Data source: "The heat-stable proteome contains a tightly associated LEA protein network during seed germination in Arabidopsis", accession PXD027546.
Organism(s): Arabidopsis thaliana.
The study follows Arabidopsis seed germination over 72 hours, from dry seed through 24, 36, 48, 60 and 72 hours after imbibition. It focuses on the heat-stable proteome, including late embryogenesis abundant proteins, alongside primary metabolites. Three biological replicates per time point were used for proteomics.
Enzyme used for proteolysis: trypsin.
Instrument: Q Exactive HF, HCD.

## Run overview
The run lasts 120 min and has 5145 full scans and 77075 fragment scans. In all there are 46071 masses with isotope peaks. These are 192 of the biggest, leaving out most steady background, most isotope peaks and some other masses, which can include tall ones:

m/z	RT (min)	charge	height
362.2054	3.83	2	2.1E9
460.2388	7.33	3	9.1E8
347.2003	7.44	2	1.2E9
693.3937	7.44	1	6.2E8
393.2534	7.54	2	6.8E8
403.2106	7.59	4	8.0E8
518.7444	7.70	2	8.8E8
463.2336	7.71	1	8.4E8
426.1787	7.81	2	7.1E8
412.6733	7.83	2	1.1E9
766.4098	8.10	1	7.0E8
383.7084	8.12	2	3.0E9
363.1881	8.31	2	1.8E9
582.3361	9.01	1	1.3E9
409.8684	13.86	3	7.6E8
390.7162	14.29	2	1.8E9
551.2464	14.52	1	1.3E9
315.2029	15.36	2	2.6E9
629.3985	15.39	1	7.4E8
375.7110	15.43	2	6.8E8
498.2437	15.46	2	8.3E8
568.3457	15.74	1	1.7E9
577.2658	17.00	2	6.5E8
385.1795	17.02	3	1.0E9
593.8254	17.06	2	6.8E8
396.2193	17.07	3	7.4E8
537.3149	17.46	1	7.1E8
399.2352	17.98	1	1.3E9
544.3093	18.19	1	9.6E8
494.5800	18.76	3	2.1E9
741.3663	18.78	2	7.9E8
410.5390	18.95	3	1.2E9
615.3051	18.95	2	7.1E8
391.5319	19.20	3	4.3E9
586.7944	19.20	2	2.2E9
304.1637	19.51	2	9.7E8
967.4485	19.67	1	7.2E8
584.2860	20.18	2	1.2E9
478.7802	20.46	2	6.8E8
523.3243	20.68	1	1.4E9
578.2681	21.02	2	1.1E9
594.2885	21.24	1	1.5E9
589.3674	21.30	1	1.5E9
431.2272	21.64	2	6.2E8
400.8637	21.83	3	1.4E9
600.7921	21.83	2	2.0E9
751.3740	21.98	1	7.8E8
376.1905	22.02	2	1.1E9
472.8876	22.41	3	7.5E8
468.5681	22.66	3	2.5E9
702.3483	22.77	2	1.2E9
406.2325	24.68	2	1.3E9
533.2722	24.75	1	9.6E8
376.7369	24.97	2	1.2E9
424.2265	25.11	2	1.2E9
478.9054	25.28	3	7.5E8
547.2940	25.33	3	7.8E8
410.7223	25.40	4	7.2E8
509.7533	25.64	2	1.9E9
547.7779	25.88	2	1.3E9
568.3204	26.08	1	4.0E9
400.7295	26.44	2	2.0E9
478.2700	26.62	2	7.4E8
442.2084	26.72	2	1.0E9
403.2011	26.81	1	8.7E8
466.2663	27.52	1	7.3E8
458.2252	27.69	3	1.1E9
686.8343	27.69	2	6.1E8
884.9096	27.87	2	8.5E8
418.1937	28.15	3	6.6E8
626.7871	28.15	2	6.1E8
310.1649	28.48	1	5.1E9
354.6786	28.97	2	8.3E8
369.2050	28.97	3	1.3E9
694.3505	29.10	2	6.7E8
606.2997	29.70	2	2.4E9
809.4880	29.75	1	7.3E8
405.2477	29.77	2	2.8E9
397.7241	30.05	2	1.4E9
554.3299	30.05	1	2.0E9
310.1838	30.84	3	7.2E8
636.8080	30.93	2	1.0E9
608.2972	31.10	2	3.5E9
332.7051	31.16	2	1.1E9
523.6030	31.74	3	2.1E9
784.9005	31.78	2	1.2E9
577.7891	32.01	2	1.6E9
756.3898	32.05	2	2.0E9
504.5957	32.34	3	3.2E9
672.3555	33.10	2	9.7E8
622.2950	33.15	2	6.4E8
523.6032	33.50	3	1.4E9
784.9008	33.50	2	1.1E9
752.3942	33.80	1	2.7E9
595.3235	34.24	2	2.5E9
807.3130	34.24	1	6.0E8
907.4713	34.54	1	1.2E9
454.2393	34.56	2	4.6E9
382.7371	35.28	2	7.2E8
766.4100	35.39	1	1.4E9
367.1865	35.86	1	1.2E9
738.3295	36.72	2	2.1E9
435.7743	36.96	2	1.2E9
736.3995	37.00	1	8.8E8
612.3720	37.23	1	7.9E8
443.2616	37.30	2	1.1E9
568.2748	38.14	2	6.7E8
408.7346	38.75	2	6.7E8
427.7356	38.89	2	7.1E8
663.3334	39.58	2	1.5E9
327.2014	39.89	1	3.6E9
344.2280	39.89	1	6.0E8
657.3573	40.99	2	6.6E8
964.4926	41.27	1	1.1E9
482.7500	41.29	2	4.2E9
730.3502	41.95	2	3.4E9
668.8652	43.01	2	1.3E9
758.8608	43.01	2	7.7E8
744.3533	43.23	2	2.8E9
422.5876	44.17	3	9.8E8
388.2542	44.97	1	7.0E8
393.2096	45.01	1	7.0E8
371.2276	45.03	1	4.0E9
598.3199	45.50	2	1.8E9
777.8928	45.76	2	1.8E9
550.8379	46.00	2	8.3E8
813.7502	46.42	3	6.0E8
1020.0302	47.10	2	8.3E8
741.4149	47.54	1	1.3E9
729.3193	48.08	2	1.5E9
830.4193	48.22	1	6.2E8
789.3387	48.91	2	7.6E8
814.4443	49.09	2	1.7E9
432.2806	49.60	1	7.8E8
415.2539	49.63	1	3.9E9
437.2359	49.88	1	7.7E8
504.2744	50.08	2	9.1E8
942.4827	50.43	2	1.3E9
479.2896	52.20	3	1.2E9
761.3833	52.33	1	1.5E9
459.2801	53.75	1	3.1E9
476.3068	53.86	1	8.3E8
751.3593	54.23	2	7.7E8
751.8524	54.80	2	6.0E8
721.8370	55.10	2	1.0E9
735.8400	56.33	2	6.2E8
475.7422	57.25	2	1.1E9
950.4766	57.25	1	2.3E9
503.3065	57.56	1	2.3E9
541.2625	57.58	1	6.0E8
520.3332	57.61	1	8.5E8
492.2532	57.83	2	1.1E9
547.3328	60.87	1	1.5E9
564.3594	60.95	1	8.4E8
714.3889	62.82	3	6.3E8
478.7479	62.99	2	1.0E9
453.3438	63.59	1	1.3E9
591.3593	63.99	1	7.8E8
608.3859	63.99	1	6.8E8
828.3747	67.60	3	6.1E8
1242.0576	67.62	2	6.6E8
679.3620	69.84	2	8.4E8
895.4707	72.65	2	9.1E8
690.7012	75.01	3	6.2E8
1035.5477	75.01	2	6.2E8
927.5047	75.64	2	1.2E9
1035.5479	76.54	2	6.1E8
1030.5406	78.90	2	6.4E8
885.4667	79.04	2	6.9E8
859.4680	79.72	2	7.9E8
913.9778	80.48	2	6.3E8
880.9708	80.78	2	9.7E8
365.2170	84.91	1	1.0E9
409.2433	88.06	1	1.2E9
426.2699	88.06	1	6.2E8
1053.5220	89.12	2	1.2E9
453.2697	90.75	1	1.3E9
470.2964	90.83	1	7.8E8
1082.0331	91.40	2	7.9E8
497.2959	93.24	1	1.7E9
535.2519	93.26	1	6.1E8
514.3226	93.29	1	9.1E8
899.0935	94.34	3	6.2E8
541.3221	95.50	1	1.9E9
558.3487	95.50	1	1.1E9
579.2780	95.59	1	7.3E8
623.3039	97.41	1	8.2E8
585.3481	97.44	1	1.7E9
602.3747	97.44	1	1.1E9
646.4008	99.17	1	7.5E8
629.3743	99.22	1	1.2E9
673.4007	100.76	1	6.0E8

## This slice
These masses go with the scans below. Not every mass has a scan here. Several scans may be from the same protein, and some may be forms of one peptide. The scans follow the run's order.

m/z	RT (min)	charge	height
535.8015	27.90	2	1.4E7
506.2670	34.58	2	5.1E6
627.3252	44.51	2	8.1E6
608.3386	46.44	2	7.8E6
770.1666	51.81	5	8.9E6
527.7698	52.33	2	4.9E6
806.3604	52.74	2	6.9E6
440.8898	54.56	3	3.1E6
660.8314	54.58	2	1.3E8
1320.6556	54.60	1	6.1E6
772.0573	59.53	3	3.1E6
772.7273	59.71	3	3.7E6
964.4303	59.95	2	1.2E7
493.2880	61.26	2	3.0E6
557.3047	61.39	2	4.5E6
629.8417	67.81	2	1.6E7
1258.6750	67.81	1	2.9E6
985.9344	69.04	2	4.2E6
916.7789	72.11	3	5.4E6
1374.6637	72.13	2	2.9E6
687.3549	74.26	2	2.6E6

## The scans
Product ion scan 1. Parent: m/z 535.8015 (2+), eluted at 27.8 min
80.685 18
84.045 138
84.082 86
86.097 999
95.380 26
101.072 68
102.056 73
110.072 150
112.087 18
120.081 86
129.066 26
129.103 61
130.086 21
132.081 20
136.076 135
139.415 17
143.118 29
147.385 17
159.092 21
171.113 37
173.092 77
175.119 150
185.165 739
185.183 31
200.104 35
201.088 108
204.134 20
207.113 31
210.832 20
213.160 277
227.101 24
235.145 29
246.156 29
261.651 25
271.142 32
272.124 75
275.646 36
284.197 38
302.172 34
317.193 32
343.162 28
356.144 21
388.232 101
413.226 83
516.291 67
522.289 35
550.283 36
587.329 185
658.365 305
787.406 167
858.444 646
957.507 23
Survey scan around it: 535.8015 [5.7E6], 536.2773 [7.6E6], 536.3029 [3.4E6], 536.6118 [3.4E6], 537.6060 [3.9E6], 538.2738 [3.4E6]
What each peak is:
mz,ion
84.045,E-H2O immonium
86.097,L/I immonium
101.072,Q immonium
102.056,E immonium
112.087,R-NH3 immonium
143.118,int(VA-CO)
171.113,int(VA)
173.092,int(AE-CO)
175.119,y1+
185.165,a2+
200.104,int(AQ)
201.088,int(AE)
213.160,b2+
246.156,y2+
271.142,int(AAQ)
272.124,int(AEA)
284.197,b3+
317.193,y3+
343.162,int(AEAA)
388.232,y4+
516.291,y5+
587.329,y6+
658.365,y7+
787.406,y8+
858.444,y9+
957.507,y10+
Best candidate: IVAEAAQAAAR
ID confidence: 0.99
From: Nodulin-related protein 1 (NRP1, Q9ZQ80)

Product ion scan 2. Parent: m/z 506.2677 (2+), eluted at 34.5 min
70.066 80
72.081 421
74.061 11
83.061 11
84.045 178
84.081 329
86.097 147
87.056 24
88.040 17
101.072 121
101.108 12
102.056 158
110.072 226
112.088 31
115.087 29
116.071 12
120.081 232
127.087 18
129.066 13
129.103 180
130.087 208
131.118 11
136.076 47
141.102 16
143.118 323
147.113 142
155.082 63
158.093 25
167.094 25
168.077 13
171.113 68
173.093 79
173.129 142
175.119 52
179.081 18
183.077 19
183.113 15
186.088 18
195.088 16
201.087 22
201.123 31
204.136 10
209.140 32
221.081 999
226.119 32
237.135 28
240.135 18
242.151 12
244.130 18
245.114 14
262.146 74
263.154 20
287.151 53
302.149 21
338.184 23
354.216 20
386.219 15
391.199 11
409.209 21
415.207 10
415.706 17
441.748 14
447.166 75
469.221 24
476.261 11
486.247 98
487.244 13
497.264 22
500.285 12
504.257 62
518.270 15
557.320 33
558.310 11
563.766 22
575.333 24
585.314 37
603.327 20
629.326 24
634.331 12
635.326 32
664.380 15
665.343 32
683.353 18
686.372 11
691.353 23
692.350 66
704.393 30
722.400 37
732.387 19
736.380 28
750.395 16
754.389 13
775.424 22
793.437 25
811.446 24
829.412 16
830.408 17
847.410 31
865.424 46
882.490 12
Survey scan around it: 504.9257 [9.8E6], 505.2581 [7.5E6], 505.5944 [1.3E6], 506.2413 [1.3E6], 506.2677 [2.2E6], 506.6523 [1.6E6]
What each peak is:
mz,ion
72.081,V immonium
84.045,E-H2O immonium
84.081,K-NH3 immonium
88.040,D immonium
101.108,K immonium
102.056,a1+
112.088,R-NH3 immonium
120.081,F immonium
129.103,y1-H2O+
130.087,y1-NH3+
147.113,y1+
173.093,a2+
183.077,b2-H2O+
201.087,b2+
244.130,y2-H2O+
245.114,y2-NH3+
391.199,y3-H2O+
409.209,y3+
441.748,y7++
476.261,a4+
486.247,b4-H2O+
497.264,p-H2O++
504.257,b4+
518.270,int(RVFD)
575.333,a5+
585.314,b5-H2O+
603.327,b5+
664.380,y5+
722.400,a6+
732.387,b6-H2O+
750.395,b6+
793.437,y6-H2O+
811.446,y6+
847.410,b7-H2O+
865.424,b7+
882.490,y7+
Best candidate: EAFRVFDK
ID confidence: 0.99
From: Calmodulin-1 (CAM1, P0DH95) (or a close relative)

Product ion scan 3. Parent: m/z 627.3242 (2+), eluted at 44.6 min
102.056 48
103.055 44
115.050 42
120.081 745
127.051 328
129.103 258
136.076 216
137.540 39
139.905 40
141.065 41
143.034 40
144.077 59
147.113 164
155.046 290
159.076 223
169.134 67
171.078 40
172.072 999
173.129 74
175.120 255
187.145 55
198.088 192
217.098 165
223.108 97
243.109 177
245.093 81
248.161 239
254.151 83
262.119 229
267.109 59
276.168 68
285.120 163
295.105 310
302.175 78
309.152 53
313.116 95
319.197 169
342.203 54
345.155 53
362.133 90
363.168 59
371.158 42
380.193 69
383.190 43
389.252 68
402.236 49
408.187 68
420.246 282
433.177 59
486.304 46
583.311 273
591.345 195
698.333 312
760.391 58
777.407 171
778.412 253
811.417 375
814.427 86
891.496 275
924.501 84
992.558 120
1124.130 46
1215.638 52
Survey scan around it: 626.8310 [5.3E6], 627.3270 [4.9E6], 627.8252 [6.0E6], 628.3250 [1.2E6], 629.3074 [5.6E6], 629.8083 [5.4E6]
What each peak is:
mz,ion
129.103,y1-H2O+
136.076,Y immonium
141.065,int(AS-H2O)
144.077,a2+
147.113,y1+
155.046,b2-NH3+
159.076,int(AS)
172.072,b2+
243.109,b3+
248.161,y2+
302.175,y3-NH3+
313.116,b4-NH3+
319.197,y3+
342.203,int(LLD)
402.236,y4-H2O+
420.246,y4+
583.311,y5+
698.333,y6+
811.417,y7+
924.501,y8+
Best candidate: GNASLLDYTATK
ID confidence: 0.99
From: NADPH-dependent aldehyde reductase 1, chloroplastic (ChlADR1, Q9FZ42)

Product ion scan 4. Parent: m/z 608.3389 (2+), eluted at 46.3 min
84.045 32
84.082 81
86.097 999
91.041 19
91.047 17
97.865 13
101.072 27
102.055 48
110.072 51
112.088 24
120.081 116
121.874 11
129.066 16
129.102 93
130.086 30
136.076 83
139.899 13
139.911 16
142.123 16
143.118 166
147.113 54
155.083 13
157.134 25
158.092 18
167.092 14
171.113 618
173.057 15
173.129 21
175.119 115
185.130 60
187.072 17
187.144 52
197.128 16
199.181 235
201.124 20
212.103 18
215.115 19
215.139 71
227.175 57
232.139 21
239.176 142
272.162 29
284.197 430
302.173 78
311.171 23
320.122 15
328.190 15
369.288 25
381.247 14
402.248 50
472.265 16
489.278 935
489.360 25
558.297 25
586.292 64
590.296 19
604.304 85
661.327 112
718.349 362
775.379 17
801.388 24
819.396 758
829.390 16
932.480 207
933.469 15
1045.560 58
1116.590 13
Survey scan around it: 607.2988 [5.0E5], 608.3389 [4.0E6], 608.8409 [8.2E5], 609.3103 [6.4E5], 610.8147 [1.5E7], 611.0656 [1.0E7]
What each peak is:
mz,ion
86.097,L/I immonium
112.088,R-NH3 immonium
143.118,a2+
157.134,int(AL-CO)
158.092,y1-NH3+
171.113,b2+
173.057,int(GD)
175.119,y1+
185.130,int(AL)
187.144,int(IT-CO)
197.128,int(IT-H2O)
199.181,int(LI-CO)
215.115,y2-NH3+
215.139,int(IT)
227.175,int(LI)
232.139,y2+
272.162,int(ITG)
284.197,b3+
402.248,y4+
489.278,y5+
586.292,y6-H2O+
604.304,y6+
661.327,y7+
718.349,y8+
801.388,y9-H2O+
819.396,y9+
932.480,y10+
1045.560,y11+
Best candidate: VALITGGDSGIGR
ID confidence: 0.99
From: NADPH-dependent aldehyde reductase 1, chloroplastic (ChlADR1, Q9FZ42)

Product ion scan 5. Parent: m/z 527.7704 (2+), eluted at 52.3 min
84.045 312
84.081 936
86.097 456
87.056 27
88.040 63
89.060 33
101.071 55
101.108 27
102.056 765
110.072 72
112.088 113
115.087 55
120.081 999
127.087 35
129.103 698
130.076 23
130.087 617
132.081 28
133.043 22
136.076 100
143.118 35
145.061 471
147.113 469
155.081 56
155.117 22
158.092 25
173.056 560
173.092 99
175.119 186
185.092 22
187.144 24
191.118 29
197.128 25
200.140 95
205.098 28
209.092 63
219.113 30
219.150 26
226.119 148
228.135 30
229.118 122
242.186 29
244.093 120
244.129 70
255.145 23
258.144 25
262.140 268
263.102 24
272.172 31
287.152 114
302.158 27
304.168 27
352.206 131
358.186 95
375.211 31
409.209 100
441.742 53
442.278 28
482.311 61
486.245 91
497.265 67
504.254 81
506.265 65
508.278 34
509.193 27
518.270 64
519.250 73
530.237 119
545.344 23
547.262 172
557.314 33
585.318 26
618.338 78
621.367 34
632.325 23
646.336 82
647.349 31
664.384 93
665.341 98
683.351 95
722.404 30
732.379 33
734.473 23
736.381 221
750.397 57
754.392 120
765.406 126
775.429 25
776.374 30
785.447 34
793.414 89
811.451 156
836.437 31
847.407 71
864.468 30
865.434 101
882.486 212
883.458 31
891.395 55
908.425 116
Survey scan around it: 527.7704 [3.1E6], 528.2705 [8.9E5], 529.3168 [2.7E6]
Relative to scan 2, the neutral mass is about 43.01 Da heavier. Recurring here: scan 2's y1+, y3+, y5+, y6+, y7+ and y7++. Shifted by that mass: scan 2's b2+ to 244.093, b4+ to 547.262, b5+ to 646.336, b7+ to 908.425.
What each peak is:
mz,ion
84.045,E-H2O immonium
84.081,K-NH3 immonium
88.040,D immonium
101.108,K immonium
102.056,E immonium
112.088,R-NH3 immonium
120.081,F immonium
129.103,y1-H2O+
130.087,y1-NH3+
145.061,a1+
147.113,y1+
173.056,b1+
191.118,int(AF-CO)
219.113,int(AF)
244.093,b2+
244.129,y2-H2O+
262.140,y2+
263.102,int(FD)
409.209,y3+
441.742,y7++
508.278,y4+
518.270,int(RVFD)
519.250,p-NH3++
530.237,b4-NH3+
547.262,b4+
618.338,a5+
646.336,b5+
647.349,y5-NH3+
664.384,y5+
776.374,b6-NH3+
811.451,y6+
864.468,y7-H2O+
882.486,y7+
891.395,b7-NH3+
908.425,b7+
Best candidate: [Carbamyl]-EAFRVFDK
ID confidence: 0.90
From: Calmodulin-1 (CAM1, P0DH95) (or a close relative)

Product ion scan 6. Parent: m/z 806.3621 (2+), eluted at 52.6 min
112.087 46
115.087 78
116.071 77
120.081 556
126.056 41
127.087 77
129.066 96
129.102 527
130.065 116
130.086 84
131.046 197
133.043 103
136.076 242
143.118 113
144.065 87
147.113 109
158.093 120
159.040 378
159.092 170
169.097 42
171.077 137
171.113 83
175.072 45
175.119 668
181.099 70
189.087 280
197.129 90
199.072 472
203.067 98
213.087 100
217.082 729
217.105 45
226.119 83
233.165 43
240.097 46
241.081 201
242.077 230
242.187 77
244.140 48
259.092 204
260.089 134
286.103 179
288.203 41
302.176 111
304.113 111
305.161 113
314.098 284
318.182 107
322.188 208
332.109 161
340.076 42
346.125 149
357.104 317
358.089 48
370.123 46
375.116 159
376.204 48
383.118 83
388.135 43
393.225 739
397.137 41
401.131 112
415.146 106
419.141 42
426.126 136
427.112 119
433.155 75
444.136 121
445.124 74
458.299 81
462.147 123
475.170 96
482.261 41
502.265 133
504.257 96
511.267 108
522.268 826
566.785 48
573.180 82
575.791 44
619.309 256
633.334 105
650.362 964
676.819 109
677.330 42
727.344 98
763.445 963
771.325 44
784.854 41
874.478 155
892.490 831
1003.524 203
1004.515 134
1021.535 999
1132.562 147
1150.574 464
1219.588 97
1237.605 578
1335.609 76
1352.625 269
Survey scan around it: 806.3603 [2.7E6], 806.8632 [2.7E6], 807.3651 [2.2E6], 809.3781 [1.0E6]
What each peak is:
mz,ion
112.087,R-NH3 immonium
120.081,F immonium
131.046,a1+
158.093,y1-NH3+
159.040,b1+
175.072,int(DS-CO)
175.119,y1+
189.087,int(TD-CO)
199.072,int(TD-H2O)
203.067,int(DS)
217.082,int(TD)
241.081,int(EE-H2O)
242.077,b2-H2O+
242.187,int(LK)
259.092,int(EE)
260.089,b2+
286.103,int(TDS-H2O)
304.113,int(TDS)
305.161,y2-NH3+
314.098,int(DSE-H2O)
322.188,y2+
332.109,int(DSE)
346.125,int(SEE)
357.104,b3-H2O+
370.123,int(EEE-H2O)
375.116,b3+
388.135,int(EEE)
393.225,y3+
433.155,int(TDSE)
444.136,b4-H2O+
462.147,b4+
475.170,int(SEEE)
502.265,y8-H2O++
504.257,y4-H2O+
511.267,y8++
522.268,y4+
566.785,y9-H2O++
573.180,b5-H2O+
575.791,y9++
619.309,y10++
633.334,y5-NH3+
650.362,y5+
676.819,y11++
727.344,y12++
763.445,y6+
874.478,y7-H2O+
892.490,y7+
1003.524,y8-H2O+
1021.535,y8+
1132.562,y9-H2O+
1150.574,y9+
1219.588,y10-H2O+
1237.605,y10+
1335.609,y11-NH3+
1352.625,y11+
Best candidate: [Carbamyl]-DTDSEEELKEAFR
ID confidence: 0.90
From: Calmodulin-1 (CAM1, P0DH95) (or a close relative)

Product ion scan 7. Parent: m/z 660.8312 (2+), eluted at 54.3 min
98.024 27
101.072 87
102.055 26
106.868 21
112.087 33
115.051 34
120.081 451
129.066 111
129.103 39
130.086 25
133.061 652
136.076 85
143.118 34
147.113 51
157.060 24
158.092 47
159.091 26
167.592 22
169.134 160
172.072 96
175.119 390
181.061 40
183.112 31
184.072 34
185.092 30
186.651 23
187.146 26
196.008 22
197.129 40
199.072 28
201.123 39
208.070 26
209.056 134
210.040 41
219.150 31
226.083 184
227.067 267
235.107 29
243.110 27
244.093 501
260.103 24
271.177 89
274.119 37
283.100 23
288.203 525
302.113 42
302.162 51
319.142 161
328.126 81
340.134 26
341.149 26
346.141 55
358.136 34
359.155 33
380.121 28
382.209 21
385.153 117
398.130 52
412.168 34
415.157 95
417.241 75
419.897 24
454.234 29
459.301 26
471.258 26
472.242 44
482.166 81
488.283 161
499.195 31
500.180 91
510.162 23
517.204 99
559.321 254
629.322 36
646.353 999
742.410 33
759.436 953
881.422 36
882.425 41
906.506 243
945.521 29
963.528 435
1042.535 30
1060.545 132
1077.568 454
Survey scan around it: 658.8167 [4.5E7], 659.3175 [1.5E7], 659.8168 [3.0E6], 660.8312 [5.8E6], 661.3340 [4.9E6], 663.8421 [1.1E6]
What each peak is:
mz,ion
101.072,Q immonium
102.055,E immonium
112.087,R-NH3 immonium
120.081,F immonium
158.092,y1-NH3+
172.072,int(NG)
175.119,y1+
183.112,int(IS-H2O)
201.123,int(IS)
226.083,b2-H2O+
227.067,b2-NH3+
243.110,int(QN)
244.093,b2+
271.177,y2-NH3+
288.203,y2+
319.142,int(NGF)
358.136,b3+
359.155,int(SAAE)
398.130,b4-NH3+
415.157,b4+
417.241,y3+
471.258,y4-NH3+
488.283,y4+
559.321,y5+
629.322,y6-NH3+
646.353,y6+
742.410,y7-NH3+
759.436,y7+
906.506,y8+
945.521,y9-H2O+
963.528,y9+
1060.545,y10-NH3+
1077.568,y10+
Best candidate: DQNGFISAAELR
ID confidence: 0.99
From: Calmodulin-1 (CAM1, P0DH95) (or a close relative)

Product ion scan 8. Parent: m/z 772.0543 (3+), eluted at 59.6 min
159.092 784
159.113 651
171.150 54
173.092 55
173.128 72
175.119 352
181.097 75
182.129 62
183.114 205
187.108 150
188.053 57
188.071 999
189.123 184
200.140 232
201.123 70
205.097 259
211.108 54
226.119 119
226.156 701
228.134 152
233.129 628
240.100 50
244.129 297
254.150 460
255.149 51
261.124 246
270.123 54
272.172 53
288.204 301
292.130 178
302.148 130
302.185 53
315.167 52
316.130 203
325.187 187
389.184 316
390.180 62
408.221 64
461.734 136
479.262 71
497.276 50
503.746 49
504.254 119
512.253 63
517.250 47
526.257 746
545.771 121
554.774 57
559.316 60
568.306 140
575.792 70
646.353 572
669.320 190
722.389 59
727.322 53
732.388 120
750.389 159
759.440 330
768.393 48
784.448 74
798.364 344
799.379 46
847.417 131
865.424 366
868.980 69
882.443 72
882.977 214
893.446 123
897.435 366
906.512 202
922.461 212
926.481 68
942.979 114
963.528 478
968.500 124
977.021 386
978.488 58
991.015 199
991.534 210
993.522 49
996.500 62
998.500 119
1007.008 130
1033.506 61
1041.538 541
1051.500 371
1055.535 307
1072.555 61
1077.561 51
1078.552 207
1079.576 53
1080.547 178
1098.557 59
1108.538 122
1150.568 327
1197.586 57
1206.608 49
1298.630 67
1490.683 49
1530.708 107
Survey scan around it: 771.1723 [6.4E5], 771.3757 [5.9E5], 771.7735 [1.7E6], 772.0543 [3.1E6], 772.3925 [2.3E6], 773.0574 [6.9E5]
Against scan 7, the neutral mass is about 993.49 Da heavier. The peaks in common include that scan's y1+, y2+, y5+, y6+, y7+, y8+ and y9+.
What each peak is:
mz,ion
173.092,a2+
175.119,y1+
288.204,y2+
315.167,y6-NH3++
504.254,b4+
545.771,b9-H2O++
554.774,b9++
559.316,y5+
646.353,y6+
732.388,b6-H2O+
750.389,b6+
759.440,y7+
847.417,b7-H2O+
865.424,b7+
897.435,y16-NH3++
906.512,y8+
963.528,y9+
993.522,b8+
1078.552,y10+
1080.547,a9+
1108.538,b9+
1206.608,y11+
Best candidate: EAFRVFDKDQN[Deamidated]GFISAAELR
ID confidence: 0.90
From: Calmodulin-1 (CAM1, P0DH95) (or a close relative)

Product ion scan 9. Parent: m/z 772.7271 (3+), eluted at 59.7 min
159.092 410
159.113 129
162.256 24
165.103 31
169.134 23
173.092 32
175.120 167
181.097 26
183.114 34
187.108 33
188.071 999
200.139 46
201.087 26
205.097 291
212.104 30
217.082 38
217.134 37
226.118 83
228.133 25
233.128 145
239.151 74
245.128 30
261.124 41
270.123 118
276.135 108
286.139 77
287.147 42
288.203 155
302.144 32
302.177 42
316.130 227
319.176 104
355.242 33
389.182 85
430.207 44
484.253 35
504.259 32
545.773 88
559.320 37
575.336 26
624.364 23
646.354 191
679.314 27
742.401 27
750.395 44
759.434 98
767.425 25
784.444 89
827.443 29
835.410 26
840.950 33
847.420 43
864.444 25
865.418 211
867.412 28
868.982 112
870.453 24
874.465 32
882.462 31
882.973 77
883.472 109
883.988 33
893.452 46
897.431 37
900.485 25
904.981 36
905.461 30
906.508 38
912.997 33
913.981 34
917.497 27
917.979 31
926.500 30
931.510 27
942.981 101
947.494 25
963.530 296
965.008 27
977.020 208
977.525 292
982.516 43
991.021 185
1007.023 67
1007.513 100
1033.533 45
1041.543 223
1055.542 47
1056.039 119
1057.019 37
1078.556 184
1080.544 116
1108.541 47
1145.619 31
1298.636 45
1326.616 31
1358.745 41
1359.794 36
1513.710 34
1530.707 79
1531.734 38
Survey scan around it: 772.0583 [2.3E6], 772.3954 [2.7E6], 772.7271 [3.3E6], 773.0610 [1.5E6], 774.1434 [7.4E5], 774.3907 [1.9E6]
What each peak is:
mz,ion
173.092,a2+
175.120,y1+
201.087,b2+
288.203,y2+
504.259,b4+
545.773,b9-H2O++
559.320,y5+
646.354,y6+
742.401,y7-NH3+
750.395,b6+
759.434,y7+
847.420,b7-H2O+
865.418,b7+
897.431,y16-NH3++
906.508,y8+
963.530,y9+
1078.556,y10+
1080.544,a9+
1108.541,b9+
Best candidate: EAFRVFDKDQN[Deamidated]GFISAAELR with an M+2 precursor
ID confidence: 0.55
Competing matches: EAFRVFDKDQNGFISAAELR with an M+3 precursor (prob. 0.35)
From: Calmodulin-1 (CAM1, P0DH95) (or a close relative)

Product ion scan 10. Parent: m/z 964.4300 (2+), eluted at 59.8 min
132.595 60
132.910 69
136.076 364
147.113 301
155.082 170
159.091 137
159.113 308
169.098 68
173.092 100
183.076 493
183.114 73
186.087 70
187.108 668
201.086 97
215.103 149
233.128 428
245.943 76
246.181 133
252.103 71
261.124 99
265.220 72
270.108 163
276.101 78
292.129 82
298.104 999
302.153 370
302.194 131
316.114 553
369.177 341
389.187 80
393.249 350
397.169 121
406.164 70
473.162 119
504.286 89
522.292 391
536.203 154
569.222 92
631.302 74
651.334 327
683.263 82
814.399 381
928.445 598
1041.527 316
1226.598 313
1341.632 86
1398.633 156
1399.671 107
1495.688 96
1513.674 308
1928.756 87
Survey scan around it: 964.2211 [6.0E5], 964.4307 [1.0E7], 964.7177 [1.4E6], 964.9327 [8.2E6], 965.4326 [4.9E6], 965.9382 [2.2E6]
What each peak is:
mz,ion
136.076,Y immonium
147.113,y1+
173.092,a2+
183.076,b2-H2O+
186.087,int(GQ)
187.108,int(DV-CO)
201.086,b2+
215.103,int(DV)
246.181,y2+
298.104,b3-H2O+
316.114,b3+
393.249,y3+
397.169,b4-H2O+
406.164,int(EEF)
504.286,y4-H2O+
522.292,y4+
569.222,b6-H2O+
651.334,y5+
814.399,y6+
928.445,y7+
1041.527,y8+
1226.598,y10+
1341.632,y11+
1513.674,y13+
Best candidate: EADVDGDGQINYEEFVK
ID confidence: 0.99
From: Calmodulin-1 (CAM1, P0DH95) (or a close relative)

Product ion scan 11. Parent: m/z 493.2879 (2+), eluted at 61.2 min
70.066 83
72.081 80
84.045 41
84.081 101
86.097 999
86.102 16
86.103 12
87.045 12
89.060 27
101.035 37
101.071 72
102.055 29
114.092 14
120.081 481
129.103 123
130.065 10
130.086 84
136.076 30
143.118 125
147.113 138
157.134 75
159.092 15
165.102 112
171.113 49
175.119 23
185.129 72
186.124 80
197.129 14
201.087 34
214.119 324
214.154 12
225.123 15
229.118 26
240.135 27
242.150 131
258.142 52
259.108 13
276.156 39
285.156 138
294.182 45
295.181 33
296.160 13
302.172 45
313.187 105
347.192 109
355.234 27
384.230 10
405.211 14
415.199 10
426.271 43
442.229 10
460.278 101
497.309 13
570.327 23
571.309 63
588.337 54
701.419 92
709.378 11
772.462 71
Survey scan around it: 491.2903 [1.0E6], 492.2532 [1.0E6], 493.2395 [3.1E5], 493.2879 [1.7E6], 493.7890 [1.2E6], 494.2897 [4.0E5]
What each peak is:
mz,ion
84.045,E-H2O immonium
84.081,K-NH3 immonium
86.097,L/I immonium
101.035,b1+
101.071,Q immonium
102.055,E immonium
129.103,y1-H2O+
130.086,y1-NH3+
147.113,y1+
157.134,int(LA-CO)
185.129,int(LA)
186.124,a2+
201.087,int(AE)
214.119,b2+
214.154,int(LQ-CO)
242.150,int(LQ)
276.156,y2+
285.156,b3+
313.187,int(ALQ)
347.192,y3+
355.234,int(LQL)
426.271,int(LALQ)
442.229,int(QLAE)
460.278,y4+
570.327,y5-H2O+
571.309,y5-NH3+
588.337,y5+
701.419,y6+
772.462,y7+
Best candidate: [Carbamyl]-GLALQLAEK
ID confidence: 0.85
From: NADPH-dependent aldehyde reductase 1, chloroplastic (ChlADR1, Q9FZ42)

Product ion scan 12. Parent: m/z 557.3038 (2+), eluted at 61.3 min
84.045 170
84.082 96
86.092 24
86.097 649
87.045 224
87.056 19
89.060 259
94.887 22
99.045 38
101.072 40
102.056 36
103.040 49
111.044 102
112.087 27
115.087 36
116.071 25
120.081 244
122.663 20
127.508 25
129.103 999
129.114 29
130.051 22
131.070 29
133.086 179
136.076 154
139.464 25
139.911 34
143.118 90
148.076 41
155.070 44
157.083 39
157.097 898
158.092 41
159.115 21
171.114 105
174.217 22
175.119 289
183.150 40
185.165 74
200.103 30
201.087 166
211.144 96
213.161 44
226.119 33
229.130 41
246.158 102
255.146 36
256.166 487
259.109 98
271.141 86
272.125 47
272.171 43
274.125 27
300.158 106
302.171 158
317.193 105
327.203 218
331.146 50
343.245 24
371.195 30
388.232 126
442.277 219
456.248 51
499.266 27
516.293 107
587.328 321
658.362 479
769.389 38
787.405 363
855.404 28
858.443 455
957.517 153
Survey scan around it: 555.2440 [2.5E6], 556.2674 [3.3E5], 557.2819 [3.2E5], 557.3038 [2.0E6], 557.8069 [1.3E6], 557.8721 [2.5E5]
Against scan 1, the neutral mass is about 43.00 Da heavier. Shared peaks include scan 1's y3+, y4+, y5+, y6+, y7+, y8+, y9+ and y10+. Shifted by that mass: scan 1's b2+ to 256.166, b3+ to 327.203.
What each peak is:
mz,ion
84.045,E-H2O immonium
86.097,L/I immonium
101.072,Q immonium
102.056,E immonium
112.087,R-NH3 immonium
129.103,a1+
129.114,R immonium
143.118,int(VA-CO)
157.097,b1+
158.092,y1-NH3+
171.114,int(VA)
175.119,y1+
200.103,int(AQ)
201.087,int(AE)
229.130,y2-NH3+
246.158,y2+
256.166,b2+
271.141,int(AAQ)
272.125,int(AEA)
300.158,int(VAE)
317.193,y3+
327.203,b3+
371.195,int(VAEA)
388.232,y4+
456.248,b4+
499.266,y5-NH3+
516.293,y5+
587.328,y6+
658.362,y7+
769.389,y8-H2O+
787.405,y8+
858.443,y9+
957.517,y10+
Best candidate: [Carbamyl]-IVAEAAQAAAR
ID confidence: 0.90
From: Nodulin-related protein 1 (NRP1, Q9ZQ80)

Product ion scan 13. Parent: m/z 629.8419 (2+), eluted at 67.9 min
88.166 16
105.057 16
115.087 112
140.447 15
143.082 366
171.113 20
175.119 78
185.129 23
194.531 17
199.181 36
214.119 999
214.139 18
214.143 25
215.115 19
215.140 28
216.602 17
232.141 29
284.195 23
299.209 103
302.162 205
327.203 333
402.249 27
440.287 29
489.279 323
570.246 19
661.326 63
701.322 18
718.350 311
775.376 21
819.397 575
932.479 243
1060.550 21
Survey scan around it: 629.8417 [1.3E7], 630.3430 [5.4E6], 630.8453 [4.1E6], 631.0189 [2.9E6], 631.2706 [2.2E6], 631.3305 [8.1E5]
Relative to scan 4, this peptide measures about 43.01 Da heavier. Recurring here: scan 4's y1+, y2+, y4+, y5+, y7+, y8+, y9+ and y10+. Moved by the same mass: scan 4's b2+ to 214.119, b3+ to 327.203.
What each peak is:
mz,ion
115.087,a1+
143.082,b1+
171.113,int(GI)
175.119,y1+
185.129,int(AL)
214.119,b2+
215.115,y2-NH3+
215.140,int(IT)
232.141,y2+
299.209,a3+
327.203,b3+
402.249,y4+
440.287,b4+
489.279,y5+
661.326,y7+
701.322,y8-NH3+
718.350,y8+
819.397,y9+
932.479,y10+
Best candidate: [Carbamyl]-VALITGGDSGIGR
ID confidence: 0.85
From: NADPH-dependent aldehyde reductase 1, chloroplastic (ChlADR1, Q9FZ42)

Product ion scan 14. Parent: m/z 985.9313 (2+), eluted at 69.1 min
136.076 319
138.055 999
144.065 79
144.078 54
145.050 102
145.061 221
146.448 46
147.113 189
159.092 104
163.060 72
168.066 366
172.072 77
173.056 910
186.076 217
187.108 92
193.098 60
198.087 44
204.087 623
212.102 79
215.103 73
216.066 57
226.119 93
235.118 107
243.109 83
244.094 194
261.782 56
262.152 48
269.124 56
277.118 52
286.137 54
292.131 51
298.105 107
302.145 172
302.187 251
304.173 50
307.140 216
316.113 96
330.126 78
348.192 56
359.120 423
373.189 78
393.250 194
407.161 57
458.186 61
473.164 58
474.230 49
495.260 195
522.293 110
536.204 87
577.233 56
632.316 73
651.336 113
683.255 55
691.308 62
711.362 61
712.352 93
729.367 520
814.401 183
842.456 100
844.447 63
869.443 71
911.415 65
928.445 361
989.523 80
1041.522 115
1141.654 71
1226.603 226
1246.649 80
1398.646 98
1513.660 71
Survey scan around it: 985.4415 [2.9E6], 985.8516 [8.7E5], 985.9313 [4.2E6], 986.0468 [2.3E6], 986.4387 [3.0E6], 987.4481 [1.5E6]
Against scan 10, this peptide measures about 43.00 Da heavier. Recurring here: scan 10's y3+, y4+, y5+, y6+, y7+, y8+, y10+ and y13+. Moved by the same mass: scan 10's b2+ to 244.094, b3+ to 359.120.
What each peak is:
mz,ion
136.076,Y immonium
145.061,a1+
147.113,y1+
173.056,b1+
244.094,b2+
359.120,b3+
393.250,y3+
458.186,b4+
522.293,y4+
651.336,y5+
691.308,y12-NH3++
814.401,y6+
911.415,y7-NH3+
928.445,y7+
1041.522,y8+
1226.603,y10+
1398.646,y12+
1513.660,y13+
Best candidate: [Carbamyl]-EADVDGDGQINYEEFVK
ID confidence: 0.90
From: Calmodulin-1 (CAM1, P0DH95) (or a close relative)

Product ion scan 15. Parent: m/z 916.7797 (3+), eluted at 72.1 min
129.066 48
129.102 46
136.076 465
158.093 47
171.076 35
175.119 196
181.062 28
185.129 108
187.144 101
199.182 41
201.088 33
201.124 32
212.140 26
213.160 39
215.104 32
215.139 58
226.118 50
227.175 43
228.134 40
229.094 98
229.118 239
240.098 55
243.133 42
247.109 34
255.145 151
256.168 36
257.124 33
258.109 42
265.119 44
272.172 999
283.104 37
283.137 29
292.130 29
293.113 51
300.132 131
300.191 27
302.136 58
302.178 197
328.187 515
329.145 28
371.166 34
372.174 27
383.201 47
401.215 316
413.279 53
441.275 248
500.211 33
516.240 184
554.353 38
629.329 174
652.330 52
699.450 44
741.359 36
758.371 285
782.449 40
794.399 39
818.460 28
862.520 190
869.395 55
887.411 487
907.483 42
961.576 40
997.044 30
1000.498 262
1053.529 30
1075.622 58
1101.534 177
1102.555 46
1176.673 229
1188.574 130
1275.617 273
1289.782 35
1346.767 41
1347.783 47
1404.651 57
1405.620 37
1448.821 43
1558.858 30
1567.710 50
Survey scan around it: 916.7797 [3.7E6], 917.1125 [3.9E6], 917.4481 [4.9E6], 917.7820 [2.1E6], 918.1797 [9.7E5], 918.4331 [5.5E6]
What each peak is:
mz,ion
136.076,Y immonium
158.093,y1-NH3+
175.119,y1+
187.144,int(TI-CO)
199.182,int(LI-CO)
201.088,int(AE)
201.124,a2+
213.160,int(VL)
215.104,int(DV)
215.139,int(TI)
227.175,int(LI)
228.134,int(IN)
229.094,int(NN)
229.118,b2+
240.098,int(EQ-H2O)
243.133,int(IE)
255.145,y2-NH3+
257.124,int(NAA)
258.109,int(EQ)
265.119,int(YE-CO)
272.172,y2+
292.130,int(QY)
293.113,int(YE)
300.132,int(NNA)
300.191,a3+
328.187,b3+
329.145,int(AEQ)
371.166,int(NNAA)
372.174,int(IEE)
383.201,y3-H2O+
401.215,y3+
413.279,a4+
441.275,b4+
516.240,y4+
554.353,b5+
629.329,y5+
758.371,y6+
782.449,b7+
869.395,y7-H2O+
887.411,y7+
907.483,b9-NH3+
1000.498,y8+
1101.534,y9+
1188.574,y10+
1275.617,y11+
1404.651,y12+
1567.710,y13+
Best candidate: IDVLINNAAEQYESSTIEEIDEPR
ID confidence: 0.99
From: NADPH-dependent aldehyde reductase 1, chloroplastic (ChlADR1, Q9FZ42)

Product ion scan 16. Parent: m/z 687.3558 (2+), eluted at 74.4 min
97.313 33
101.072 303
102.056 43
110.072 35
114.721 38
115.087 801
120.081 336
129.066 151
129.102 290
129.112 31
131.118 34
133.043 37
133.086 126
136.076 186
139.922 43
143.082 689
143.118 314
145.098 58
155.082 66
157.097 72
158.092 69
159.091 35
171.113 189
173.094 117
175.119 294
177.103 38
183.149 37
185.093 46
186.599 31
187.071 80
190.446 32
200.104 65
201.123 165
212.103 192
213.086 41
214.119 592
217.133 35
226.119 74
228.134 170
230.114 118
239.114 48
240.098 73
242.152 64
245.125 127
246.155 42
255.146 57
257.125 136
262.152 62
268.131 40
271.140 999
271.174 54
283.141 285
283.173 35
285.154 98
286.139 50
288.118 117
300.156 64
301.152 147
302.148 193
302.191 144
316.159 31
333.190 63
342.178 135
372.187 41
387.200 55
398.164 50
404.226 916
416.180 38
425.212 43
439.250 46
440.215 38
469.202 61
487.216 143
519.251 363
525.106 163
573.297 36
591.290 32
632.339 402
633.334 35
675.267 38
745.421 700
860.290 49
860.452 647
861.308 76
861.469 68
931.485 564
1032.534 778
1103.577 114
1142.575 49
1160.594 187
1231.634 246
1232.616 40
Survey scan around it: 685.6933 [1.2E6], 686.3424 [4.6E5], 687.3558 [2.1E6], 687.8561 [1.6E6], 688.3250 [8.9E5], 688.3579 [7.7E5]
What each peak is:
mz,ion
101.072,int(AG-CO)
115.087,a1+
129.066,int(AG)
129.112,R immonium
143.082,b1+
145.098,int(AT-CO)
155.082,int(AT-H2O)
158.092,y1-NH3+
173.094,int(AT)
175.119,y1+
187.071,int(AD)
200.104,int(AGA)
212.103,int(GAT-H2O)
214.119,b2+
230.114,int(GAT)
245.125,y2-NH3+
262.152,y2+
271.140,b3+
288.118,int(TAD)
300.156,int(ADI)
301.152,int(AGAT)
316.159,y3-NH3+
333.190,y3+
342.178,b4+
387.200,y4-NH3+
404.226,y4+
425.212,b5-H2O+
519.251,y5+
632.339,y6+
745.421,y7+
860.452,y8+
931.485,y9+
1032.534,y10+
1103.577,y11+
1142.575,y12-H2O+
1160.594,y12+
1231.634,y13+
Best candidate: [Carbamyl]-VAGATADILDAASR
ID confidence: 0.90
From: Nodulin-related protein 1 (NRP1, Q9ZQ80)

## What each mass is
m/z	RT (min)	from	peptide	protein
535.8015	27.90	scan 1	IVAEAAQAAAR	NRP1
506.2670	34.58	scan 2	EAFRVFDK	CAM1 (or a close relative)
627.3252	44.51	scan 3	GNASLLDYTATK	ChlADR1
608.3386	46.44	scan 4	VALITGGDSGIGR	ChlADR1
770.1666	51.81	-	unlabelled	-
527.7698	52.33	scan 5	[Carbamyl]-EAFRVFDK	CAM1 (or a close relative)
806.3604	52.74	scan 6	[Carbamyl]-DTDSEEELKEAFR	CAM1 (or a close relative)
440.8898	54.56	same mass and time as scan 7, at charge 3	DQNGFISAAELR	CAM1 (or a close relative)
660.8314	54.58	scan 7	DQNGFISAAELR	CAM1 (or a close relative)
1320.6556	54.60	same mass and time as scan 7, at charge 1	DQNGFISAAELR	CAM1 (or a close relative)
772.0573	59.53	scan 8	EAFRVFDKDQN[Deamidated]GFISAAELR	CAM1 (or a close relative)
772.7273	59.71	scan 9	EAFRVFDKDQN[Deamidated]GFISAAELR with an M+2 precursor (uncertain)	CAM1 (or a close relative)
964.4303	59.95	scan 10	EADVDGDGQINYEEFVK	CAM1 (or a close relative)
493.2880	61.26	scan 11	[Carbamyl]-GLALQLAEK	ChlADR1
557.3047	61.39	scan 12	[Carbamyl]-IVAEAAQAAAR	NRP1
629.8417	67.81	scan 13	[Carbamyl]-VALITGGDSGIGR	ChlADR1
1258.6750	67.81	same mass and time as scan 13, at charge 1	[Carbamyl]-VALITGGDSGIGR	ChlADR1
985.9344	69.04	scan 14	[Carbamyl]-EADVDGDGQINYEEFVK	CAM1 (or a close relative)
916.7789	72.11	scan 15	IDVLINNAAEQYESSTIEEIDEPR	ChlADR1
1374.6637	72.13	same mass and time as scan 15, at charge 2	IDVLINNAAEQYESSTIEEIDEPR	ChlADR1
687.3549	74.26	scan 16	[Carbamyl]-VAGATADILDAASR	NRP1

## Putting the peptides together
- Scans 1, 12 and 16: 2 peptides of Nodulin-related protein 1 (NRP1, Q9ZQ80). These scans cover residues 74-84 and 95-108 of its 187 residues.
- Scans 2, 5, 6, 7, 8, 9, 10 and 14: 5 peptides of Calmodulin-1 (CAM1, P0DH95). These scans cover residues 79-107 and 128-144 of its 149 residues. Each could also come from a close relative.
- Scans 3, 4, 11, 13 and 15: 4 peptides of NADPH-dependent aldehyde reductase 1, chloroplastic (ChlADR1, Q9FZ42). These scans cover residues 39-51, 122-145, 185-196 and 205-213 of its 288 residues.